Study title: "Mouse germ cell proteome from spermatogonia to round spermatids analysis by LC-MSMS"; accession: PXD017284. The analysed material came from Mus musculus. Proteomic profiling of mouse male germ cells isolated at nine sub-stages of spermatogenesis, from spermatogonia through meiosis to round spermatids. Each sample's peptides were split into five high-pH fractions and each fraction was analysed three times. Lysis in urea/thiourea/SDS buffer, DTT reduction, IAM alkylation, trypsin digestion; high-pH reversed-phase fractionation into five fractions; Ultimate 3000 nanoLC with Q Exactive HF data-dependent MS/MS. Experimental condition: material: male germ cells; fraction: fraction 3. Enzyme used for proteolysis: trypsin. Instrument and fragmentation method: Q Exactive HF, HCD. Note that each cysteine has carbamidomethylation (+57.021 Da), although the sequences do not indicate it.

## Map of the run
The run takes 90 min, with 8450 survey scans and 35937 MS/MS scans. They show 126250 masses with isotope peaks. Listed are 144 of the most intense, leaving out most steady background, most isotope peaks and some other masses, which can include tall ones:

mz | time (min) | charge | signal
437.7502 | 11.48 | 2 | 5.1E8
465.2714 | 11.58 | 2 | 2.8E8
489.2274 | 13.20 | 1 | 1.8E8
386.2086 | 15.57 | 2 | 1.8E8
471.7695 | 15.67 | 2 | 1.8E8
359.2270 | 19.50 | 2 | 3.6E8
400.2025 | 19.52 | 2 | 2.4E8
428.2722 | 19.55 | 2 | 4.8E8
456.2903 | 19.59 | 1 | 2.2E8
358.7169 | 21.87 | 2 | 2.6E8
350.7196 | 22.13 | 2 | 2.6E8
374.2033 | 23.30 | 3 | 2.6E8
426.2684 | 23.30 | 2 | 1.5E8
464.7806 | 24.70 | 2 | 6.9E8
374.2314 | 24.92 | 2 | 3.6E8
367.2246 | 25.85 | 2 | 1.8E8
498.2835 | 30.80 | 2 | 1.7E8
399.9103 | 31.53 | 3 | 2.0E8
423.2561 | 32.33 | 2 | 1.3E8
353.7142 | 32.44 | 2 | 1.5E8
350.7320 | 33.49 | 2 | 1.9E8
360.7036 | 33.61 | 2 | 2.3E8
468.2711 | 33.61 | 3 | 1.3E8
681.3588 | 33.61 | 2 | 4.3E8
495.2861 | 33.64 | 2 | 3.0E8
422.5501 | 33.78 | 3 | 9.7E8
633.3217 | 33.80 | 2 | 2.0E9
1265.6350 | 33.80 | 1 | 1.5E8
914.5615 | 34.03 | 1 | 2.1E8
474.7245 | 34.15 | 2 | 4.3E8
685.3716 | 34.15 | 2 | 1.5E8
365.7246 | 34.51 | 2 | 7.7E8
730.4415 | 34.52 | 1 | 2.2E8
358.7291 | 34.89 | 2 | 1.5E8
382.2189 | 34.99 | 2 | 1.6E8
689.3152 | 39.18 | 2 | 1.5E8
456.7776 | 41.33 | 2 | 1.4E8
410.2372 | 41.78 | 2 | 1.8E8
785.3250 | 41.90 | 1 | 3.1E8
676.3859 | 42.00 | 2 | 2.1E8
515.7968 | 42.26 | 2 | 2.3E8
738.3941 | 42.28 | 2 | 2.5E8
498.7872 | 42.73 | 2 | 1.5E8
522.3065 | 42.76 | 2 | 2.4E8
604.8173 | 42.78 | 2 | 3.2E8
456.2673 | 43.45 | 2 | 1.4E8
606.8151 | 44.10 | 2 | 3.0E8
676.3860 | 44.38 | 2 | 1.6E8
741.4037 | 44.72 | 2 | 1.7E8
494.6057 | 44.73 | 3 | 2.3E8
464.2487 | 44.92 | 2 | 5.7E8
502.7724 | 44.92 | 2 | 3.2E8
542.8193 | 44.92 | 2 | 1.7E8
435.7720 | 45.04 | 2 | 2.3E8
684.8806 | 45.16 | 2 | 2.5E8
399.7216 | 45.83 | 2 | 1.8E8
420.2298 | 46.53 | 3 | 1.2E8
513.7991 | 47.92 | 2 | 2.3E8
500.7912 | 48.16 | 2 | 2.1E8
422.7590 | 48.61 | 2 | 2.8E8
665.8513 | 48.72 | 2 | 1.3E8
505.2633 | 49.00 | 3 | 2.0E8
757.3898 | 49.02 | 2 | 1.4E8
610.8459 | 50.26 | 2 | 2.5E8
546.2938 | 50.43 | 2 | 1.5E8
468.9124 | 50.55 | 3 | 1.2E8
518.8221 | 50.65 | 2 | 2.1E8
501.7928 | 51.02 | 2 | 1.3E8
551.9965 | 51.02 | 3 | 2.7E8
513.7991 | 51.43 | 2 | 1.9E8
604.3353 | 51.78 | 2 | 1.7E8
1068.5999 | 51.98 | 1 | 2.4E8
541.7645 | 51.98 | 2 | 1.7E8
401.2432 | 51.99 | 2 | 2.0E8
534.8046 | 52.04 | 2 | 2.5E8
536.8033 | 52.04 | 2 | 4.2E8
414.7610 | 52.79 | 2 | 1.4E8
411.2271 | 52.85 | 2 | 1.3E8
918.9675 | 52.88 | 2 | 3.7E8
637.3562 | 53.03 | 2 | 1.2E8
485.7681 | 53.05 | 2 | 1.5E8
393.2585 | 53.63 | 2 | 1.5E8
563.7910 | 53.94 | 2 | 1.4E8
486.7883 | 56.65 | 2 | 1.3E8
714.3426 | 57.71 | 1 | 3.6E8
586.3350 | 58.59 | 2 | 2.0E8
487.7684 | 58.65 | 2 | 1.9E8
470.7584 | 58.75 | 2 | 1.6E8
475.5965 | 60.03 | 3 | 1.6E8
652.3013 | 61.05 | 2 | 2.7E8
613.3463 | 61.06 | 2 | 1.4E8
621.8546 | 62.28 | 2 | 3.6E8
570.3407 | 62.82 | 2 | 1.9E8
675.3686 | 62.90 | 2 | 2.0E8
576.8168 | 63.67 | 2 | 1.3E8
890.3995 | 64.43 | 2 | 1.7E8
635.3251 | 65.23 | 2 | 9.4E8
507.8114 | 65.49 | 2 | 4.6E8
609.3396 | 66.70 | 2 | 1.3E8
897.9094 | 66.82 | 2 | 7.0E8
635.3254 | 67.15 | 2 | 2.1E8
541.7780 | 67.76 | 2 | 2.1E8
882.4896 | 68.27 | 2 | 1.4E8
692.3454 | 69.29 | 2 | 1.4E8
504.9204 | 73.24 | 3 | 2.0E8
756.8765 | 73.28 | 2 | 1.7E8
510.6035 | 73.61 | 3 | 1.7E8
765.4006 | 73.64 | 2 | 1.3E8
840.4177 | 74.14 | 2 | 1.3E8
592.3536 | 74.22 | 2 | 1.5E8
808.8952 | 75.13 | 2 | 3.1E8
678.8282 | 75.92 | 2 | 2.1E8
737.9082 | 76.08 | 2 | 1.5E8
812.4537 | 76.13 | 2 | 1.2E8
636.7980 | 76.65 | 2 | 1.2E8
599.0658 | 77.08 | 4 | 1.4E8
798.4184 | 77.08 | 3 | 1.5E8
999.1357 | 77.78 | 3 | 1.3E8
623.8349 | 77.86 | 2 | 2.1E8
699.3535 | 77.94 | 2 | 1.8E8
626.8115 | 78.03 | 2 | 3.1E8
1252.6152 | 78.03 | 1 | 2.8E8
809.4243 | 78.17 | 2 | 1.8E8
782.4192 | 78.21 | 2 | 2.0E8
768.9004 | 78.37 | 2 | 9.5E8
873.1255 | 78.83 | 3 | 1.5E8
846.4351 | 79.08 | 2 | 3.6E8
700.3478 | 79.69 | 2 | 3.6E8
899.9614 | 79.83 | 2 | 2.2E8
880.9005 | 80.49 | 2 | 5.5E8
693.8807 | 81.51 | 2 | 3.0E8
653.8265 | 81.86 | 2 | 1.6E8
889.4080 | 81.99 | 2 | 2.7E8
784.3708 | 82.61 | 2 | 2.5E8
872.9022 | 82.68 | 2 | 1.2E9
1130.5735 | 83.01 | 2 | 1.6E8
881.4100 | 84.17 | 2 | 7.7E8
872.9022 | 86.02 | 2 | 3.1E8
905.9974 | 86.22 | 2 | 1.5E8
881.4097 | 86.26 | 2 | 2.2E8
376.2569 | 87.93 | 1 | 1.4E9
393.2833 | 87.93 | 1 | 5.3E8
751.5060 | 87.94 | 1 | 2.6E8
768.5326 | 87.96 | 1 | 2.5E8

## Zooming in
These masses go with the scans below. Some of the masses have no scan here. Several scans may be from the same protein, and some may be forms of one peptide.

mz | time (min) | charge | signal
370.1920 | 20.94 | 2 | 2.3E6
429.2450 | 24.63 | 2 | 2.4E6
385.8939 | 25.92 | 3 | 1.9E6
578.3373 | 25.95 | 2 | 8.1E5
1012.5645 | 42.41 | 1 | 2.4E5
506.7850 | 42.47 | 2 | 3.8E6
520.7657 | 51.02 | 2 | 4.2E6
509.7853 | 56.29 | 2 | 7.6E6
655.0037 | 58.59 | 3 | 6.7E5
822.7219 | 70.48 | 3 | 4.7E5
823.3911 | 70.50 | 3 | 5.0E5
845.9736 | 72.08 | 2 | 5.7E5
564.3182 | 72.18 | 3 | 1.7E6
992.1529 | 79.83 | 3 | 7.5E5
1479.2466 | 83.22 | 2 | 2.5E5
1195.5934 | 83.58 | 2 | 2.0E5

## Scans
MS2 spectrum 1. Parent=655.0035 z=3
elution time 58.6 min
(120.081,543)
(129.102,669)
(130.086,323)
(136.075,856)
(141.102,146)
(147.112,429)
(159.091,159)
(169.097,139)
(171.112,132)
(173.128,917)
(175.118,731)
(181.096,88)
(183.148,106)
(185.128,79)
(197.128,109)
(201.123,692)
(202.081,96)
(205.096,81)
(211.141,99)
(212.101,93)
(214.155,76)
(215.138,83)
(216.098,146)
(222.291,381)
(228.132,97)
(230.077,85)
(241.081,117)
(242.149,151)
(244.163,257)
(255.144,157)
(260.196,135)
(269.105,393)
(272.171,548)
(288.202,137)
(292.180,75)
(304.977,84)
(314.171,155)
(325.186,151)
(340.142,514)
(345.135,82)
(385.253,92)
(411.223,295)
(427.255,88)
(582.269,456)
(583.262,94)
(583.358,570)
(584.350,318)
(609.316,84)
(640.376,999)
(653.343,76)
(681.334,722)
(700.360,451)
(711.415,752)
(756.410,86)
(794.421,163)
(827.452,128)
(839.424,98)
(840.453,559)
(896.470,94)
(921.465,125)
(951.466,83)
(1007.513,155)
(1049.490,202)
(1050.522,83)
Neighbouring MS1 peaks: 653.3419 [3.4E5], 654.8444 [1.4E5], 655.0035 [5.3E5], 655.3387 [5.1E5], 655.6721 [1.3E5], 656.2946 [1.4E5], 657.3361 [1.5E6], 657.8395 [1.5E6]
Assignment: MHALEVLNSQEAGPTLPR - firm, 99%
Interpreted peaks: 175.118 = y1, 255.144 = y2-NH3, 269.105 = b2, 272.171 = y2, 292.180 = y5²⁺, 314.171 = int(ALE), 340.142 = b3, 385.253 = y3, 582.269 = b5, 583.358 = y5, 640.376 = y6, 653.343 = a6, 681.334 = b6, 711.415 = y7, 794.421 = b7, 840.453 = y8

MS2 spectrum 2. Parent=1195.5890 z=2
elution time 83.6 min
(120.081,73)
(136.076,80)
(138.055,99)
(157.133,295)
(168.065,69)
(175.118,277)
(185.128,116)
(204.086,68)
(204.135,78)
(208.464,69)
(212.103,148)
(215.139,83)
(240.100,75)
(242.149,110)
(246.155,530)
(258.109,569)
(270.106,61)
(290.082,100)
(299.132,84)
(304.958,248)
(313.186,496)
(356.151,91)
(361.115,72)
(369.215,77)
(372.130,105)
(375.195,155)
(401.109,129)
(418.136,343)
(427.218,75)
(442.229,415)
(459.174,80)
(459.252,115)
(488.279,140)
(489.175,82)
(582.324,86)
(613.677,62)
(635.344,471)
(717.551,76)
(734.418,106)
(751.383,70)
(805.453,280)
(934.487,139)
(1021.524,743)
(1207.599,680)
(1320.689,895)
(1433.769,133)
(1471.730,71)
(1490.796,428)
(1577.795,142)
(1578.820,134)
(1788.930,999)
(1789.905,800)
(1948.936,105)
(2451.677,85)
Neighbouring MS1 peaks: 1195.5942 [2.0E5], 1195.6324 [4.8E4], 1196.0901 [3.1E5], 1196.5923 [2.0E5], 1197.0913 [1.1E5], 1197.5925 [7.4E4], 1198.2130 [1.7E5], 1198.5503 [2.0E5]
Assignment: ALQECPNSGILWSEAVFLEAR - firm, 99%
Interpreted peaks: 120.081 = imm(F), 157.133 = a2, 175.118 = y1, 185.128 = b2, 212.103 = int(PN), 242.149 = int(LQ), 246.155 = y2, 258.109 = int(QE), 290.082 = int(EC), 299.132 = int(PNS), 313.186 = b3, 372.130 = int(CPN), 375.195 = y3, 418.136 = int(QEC), 442.229 = b4, 488.279 = y4, 582.324 = int(PNSGIL), 635.344 = y5, 734.418 = y6, 805.453 = y7, 934.487 = y8, 1021.524 = y9, 1207.599 = y10, 1320.689 = y11, 1433.769 = y12, 1490.796 = y13, 1788.930 = y16, 1948.936 = y17

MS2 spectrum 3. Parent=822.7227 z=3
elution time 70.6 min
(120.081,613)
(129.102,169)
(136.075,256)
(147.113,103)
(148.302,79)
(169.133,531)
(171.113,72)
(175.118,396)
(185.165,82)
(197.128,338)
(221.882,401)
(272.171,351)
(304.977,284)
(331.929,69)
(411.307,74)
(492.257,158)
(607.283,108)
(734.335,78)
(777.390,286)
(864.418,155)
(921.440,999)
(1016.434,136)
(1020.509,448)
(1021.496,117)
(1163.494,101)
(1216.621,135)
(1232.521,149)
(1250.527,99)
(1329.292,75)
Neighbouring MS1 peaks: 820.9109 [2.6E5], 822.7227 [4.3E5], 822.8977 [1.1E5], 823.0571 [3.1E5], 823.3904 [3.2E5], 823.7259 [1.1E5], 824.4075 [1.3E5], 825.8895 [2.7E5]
Assignment: LSETSHM(ox)DVFSPVVGSGIDVMSR - good, 90%
Interpreted peaks: 120.081 = imm(F), 169.133 = int(PV-CO), 171.113 = int(GI), 175.118 = y1, 197.128 = int(PV), 492.257 = y4, 607.283 = y5, 777.390 = y7, 864.418 = y8, 921.440 = y9, 1016.434 = b9, 1020.509 = y10, 1163.494 = b10, 1216.621 = y12, 1232.521 = b11-H2O, 1250.527 = b11

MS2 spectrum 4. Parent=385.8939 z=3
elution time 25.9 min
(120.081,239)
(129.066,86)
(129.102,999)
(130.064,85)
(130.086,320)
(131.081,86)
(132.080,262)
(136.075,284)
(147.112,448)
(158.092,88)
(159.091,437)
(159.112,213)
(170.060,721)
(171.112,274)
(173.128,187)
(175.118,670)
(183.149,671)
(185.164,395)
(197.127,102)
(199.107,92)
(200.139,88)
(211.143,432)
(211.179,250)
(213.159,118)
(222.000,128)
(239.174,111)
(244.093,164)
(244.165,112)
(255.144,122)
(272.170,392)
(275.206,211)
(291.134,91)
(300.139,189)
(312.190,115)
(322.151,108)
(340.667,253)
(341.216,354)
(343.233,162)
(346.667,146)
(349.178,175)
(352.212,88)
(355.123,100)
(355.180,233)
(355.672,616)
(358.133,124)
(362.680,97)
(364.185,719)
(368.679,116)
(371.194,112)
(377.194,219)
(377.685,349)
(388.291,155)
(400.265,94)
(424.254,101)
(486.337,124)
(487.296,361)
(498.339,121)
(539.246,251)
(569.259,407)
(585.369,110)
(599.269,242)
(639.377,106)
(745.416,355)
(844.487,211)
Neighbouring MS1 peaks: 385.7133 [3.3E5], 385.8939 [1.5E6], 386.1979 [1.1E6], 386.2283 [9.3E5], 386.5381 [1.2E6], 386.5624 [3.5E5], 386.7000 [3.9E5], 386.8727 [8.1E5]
Assignment: TPLVNENLKK - good, 90%
Interpreted peaks: 129.102 = y1-H2O, 130.086 = y1-NH3, 147.112 = y1, 171.112 = a2, 199.107 = b2, 275.206 = y2, 312.190 = b3, 352.212 = y9³⁺, 388.291 = y3, 745.416 = y6, 844.487 = y7

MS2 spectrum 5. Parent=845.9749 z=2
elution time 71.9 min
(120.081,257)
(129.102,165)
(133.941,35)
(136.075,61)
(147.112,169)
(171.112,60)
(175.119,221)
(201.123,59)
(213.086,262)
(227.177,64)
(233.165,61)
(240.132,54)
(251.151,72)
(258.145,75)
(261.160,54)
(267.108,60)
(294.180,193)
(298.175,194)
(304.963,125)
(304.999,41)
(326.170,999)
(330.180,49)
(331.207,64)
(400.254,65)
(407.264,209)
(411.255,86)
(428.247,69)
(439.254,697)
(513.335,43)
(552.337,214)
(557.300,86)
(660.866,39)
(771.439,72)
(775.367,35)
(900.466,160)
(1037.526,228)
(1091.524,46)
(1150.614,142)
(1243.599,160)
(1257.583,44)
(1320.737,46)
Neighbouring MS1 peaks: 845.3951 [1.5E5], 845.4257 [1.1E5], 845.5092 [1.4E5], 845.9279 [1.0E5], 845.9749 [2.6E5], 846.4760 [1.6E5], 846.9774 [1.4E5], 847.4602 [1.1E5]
Assignment: LSGIGILHETLPEVGR - firm, 99%
Interpreted peaks: 175.119 = y1, 201.123 = b2, 240.132 = b3-H2O, 258.145 = b3, 326.170 = int(PEV), 331.207 = y3, 400.254 = a5, 428.247 = b5, 439.254 = int(LPEV), 557.300 = y5, 660.866 = y12²⁺, 771.439 = y7, 900.466 = y8, 1037.526 = y9, 1150.614 = y10, 1320.737 = y12

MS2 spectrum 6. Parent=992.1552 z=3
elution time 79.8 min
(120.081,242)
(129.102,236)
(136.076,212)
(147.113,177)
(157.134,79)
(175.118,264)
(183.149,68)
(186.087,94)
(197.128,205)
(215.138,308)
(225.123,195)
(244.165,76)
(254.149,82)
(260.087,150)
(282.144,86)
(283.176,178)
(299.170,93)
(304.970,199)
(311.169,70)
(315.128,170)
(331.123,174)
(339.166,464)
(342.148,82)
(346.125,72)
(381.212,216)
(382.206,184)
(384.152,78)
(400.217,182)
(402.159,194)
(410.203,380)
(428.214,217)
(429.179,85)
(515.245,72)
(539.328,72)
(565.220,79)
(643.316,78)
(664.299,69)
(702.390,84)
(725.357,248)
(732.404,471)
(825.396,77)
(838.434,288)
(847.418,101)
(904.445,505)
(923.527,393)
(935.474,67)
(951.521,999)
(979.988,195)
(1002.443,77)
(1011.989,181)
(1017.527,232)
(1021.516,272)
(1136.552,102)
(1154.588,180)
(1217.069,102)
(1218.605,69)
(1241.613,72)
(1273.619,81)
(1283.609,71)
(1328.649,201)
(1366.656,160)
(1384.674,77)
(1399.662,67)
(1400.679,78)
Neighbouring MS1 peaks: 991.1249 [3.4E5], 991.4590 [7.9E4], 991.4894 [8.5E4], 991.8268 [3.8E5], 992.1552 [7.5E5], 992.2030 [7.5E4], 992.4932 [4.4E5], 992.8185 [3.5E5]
Assignment: DRPAAVDLLPPM(ox)SPLTFDPVSEEVYAK isolated at M+1 - good, 85%; none of these - speculative, 15%
Interpreted peaks: 120.081 = imm(F), 129.102 = y1-H2O, 136.076 = imm(Y), 147.113 = y1, 342.148 = int(PPM(ox)), 346.125 = int(SEE), 381.212 = y3, 429.179 = int(PPM(ox)S), 725.357 = b7, 825.396 = y7, 838.434 = b8, 923.527 = a9, 951.521 = b9, 979.988 = y18-CH4SO²⁺, 1011.989 = y18²⁺, 1021.516 = y9, 1136.552 = y10, 1283.609 = y11, 1366.656 = y12-H2O, 1384.674 = y12

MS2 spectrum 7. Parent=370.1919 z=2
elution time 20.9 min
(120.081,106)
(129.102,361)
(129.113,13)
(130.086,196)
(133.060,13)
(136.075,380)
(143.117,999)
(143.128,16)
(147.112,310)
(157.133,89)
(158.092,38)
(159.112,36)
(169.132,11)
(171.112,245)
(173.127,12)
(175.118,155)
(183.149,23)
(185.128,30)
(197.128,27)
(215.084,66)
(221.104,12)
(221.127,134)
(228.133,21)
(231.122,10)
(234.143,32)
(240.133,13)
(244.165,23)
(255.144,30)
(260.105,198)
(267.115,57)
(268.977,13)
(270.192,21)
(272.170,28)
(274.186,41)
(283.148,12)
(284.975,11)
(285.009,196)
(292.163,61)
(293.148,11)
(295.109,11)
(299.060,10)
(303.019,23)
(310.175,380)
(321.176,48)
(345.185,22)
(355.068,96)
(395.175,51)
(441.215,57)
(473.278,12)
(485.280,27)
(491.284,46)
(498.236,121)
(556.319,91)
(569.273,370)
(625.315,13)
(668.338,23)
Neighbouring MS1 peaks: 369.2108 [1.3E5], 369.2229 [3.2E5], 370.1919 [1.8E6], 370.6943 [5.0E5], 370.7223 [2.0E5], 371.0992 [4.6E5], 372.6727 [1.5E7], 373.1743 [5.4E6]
Assignment: AVAGMYK - firm, 99%
Interpreted peaks: 129.102 = y1-H2O, 130.086 = y1-NH3, 136.075 = imm(Y), 143.117 = a2, 147.112 = y1, 171.112 = b2, 228.133 = int(VAG), 260.105 = int(AGM), 267.115 = int(MY-CO), 292.163 = y2-H2O, 293.148 = y2-NH3, 295.109 = int(MY), 310.175 = y2, 441.215 = y3, 498.236 = y4, 569.273 = y5, 668.338 = y6

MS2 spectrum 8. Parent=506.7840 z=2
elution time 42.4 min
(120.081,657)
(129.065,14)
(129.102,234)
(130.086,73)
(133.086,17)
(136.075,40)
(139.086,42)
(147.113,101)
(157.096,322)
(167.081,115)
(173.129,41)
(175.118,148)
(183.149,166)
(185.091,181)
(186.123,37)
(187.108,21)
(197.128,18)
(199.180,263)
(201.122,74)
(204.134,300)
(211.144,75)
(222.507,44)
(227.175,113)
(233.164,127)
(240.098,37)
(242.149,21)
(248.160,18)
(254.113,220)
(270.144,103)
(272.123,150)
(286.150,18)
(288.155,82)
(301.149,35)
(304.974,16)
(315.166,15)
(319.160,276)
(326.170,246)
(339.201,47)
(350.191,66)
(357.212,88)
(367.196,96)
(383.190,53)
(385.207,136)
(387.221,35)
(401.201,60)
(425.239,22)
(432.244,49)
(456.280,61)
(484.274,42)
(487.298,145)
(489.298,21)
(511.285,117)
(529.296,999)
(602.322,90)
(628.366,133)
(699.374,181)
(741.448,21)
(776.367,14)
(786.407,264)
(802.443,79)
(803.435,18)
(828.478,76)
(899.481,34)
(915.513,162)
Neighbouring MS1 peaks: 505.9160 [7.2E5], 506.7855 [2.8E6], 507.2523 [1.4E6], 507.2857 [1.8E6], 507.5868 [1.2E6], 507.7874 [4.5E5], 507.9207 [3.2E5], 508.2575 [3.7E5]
Assignment: PSSLVPLDGK - firm, 99%
Interpreted peaks: 129.102 = y1-H2O, 130.086 = y1-NH3, 147.113 = y1, 157.096 = a2, 167.081 = b2-H2O, 173.129 = int(SL-CO), 183.149 = int(PL-CO), 185.091 = b2, 186.123 = y2-H2O, 187.108 = y2-NH3, 197.128 = int(VP), 201.122 = int(SL), 204.134 = y2, 211.144 = int(PL), 254.113 = b3-H2O, 270.144 = int(SSL-H2O), 272.123 = b3, 288.155 = int(SSL), 301.149 = y3-H2O, 319.160 = y3, 326.170 = int(PLD), 357.212 = a4, 367.196 = b4-H2O, 383.190 = int(PLDG), 385.207 = b4, 387.221 = int(SSLV), 425.239 = int(VPLD), 432.244 = y4, 456.280 = a5, 484.274 = b5, 511.285 = y5-H2O, 529.296 = y5, 628.366 = y6, 741.448 = y7, 828.478 = y8, 915.513 = y9

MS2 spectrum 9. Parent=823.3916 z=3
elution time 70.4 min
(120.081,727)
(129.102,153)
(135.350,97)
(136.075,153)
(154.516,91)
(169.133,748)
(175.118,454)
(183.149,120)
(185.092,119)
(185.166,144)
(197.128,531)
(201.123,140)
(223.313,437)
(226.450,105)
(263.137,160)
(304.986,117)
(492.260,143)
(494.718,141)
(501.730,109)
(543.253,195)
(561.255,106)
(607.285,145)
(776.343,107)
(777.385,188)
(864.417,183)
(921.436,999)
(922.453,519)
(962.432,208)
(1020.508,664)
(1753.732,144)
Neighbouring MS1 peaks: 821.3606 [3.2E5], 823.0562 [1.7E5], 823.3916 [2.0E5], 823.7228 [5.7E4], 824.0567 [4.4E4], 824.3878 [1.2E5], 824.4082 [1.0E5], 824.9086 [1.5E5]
Assignment: LSETSHM(ox)DVFSPVVGSGIDVMSR isolated at M+2 - good, 90%
Interpreted peaks: 120.081 = imm(F), 169.133 = int(PV-CO), 175.118 = y1, 185.092 = int(SP), 197.128 = int(PV), 201.123 = b2, 492.260 = y4, 607.285 = y5, 777.385 = y7, 864.417 = y8, 921.436 = y9, 1020.508 = y10

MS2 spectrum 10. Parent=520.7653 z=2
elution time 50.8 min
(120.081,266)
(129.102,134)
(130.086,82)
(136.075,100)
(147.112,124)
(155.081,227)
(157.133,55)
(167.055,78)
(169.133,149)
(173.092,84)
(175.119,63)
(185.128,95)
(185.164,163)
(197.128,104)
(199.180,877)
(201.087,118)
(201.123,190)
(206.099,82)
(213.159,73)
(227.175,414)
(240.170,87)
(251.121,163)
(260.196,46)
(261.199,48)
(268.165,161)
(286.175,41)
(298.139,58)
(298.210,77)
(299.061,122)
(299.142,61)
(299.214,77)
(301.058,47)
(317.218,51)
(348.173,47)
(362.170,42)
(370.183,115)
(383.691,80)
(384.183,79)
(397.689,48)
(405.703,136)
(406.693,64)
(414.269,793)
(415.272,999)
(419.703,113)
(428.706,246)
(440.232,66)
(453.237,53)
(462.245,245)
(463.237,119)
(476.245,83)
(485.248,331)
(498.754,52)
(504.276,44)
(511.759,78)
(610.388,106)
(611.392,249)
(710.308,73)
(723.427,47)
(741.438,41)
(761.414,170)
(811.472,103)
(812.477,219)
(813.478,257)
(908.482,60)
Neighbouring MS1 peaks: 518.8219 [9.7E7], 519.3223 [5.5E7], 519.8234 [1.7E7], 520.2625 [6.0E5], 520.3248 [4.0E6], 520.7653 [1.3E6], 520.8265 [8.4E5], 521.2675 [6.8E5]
Assignment: no peptide assigned

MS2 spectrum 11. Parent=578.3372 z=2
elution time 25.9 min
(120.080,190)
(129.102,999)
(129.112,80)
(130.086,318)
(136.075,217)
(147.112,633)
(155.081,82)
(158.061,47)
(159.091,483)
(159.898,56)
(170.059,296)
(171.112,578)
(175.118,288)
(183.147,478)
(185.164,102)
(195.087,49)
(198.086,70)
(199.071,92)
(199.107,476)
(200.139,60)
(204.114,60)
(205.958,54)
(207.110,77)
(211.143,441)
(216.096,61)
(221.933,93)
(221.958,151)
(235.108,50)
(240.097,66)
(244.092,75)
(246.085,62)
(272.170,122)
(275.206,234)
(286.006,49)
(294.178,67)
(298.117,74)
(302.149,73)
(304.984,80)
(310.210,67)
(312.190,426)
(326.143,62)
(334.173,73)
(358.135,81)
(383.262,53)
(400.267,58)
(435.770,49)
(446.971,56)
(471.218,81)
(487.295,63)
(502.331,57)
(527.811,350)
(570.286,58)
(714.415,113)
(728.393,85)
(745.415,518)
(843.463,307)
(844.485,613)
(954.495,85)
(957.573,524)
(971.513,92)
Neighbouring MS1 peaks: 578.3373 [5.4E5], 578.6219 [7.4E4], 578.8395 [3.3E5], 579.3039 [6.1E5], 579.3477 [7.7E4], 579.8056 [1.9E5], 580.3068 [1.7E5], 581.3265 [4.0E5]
The same neutral mass as scan 4, at another charge and at about the same time. The peaks in common include that scan's b2, b3, y1, y2, y6 and y7.
Assignment: TPLVNENLKK - firm, 99%
Interpreted peaks: 129.102 = y1-H2O, 130.086 = y1-NH3, 147.112 = y1, 171.112 = a2, 183.147 = int(PL-CO), 199.107 = b2, 211.143 = int(PL), 216.096 = int(NE-CO), 244.092 = int(NE), 275.206 = y2, 294.178 = b3-H2O, 310.210 = int(PLV), 312.190 = b3, 358.135 = int(NEN), 471.218 = int(NENL), 502.331 = y4, 527.811 = y9²⁺, 728.393 = y6-NH3, 745.415 = y6, 844.485 = y7, 957.573 = y8

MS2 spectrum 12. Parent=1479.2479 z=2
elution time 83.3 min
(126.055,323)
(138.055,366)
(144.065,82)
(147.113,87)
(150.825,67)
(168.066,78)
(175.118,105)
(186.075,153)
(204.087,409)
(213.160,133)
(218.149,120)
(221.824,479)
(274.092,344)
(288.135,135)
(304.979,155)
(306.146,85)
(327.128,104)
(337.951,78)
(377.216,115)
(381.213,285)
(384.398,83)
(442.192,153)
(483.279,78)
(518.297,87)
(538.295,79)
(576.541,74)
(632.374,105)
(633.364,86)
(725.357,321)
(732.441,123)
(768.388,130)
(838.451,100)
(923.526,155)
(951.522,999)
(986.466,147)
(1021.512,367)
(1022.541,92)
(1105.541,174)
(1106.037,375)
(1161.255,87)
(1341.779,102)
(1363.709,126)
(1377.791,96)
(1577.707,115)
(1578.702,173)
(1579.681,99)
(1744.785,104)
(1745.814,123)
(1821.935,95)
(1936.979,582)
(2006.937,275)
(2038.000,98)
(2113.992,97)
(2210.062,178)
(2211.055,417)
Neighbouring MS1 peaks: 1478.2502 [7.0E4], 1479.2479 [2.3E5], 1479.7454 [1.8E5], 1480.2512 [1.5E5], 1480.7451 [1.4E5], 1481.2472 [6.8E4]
Assignment: DRPAAVDLLPPMSPLTFDPVSEEVYAK - good, 90%
Interpreted peaks: 147.113 = y1, 218.149 = y2, 381.213 = y3, 725.357 = b7, 838.451 = b8, 923.526 = a9, 951.522 = b9, 1021.512 = y9, 1363.709 = b13, 1821.935 = b17, 1936.979 = b18

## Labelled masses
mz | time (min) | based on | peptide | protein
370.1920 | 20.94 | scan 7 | AVAGMYK | Prrc1
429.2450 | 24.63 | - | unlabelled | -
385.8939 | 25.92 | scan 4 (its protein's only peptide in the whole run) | TPLVNENLKK | Cep43 (rests on one peptide)
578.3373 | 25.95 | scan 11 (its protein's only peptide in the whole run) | TPLVNENLKK | Cep43 (rests on one peptide)
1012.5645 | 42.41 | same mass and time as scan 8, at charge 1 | PSSLVPLDGK | Haus6
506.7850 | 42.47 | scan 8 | PSSLVPLDGK | Haus6
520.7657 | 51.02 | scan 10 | unlabelled | -
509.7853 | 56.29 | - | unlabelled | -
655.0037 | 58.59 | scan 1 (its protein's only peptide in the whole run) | MHALEVLNSQEAGPTLPR | a variant or close relative of Enah (rests on one peptide)
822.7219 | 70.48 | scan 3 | LSETSHM(ox)DVFSPVVGSGIDVMSR | Haus6
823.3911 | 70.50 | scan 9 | LSETSHM(ox)DVFSPVVGSGIDVMSR isolated at M+2 | Haus6
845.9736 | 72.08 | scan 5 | LSGIGILHETLPEVGR | Haus6
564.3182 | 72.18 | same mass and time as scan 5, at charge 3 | LSGIGILHETLPEVGR | Haus6
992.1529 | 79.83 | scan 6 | DRPAAVDLLPPM(ox)SPLTFDPVSEEVYAK isolated at M+1 | Haus6
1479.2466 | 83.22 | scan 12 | DRPAAVDLLPPMSPLTFDPVSEEVYAK | Haus6
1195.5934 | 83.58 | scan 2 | ALQECPNSGILWSEAVFLEAR | Prpf6

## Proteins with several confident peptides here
- Scans 3, 5, 6, 8, 9 and 12: 4 peptides of HAUS augmin-like complex, subunit 6 (Haus6, Q6NV99). These scans cover residues 393-419, 698-720, 754-769 and 876-885 of its 933 residues.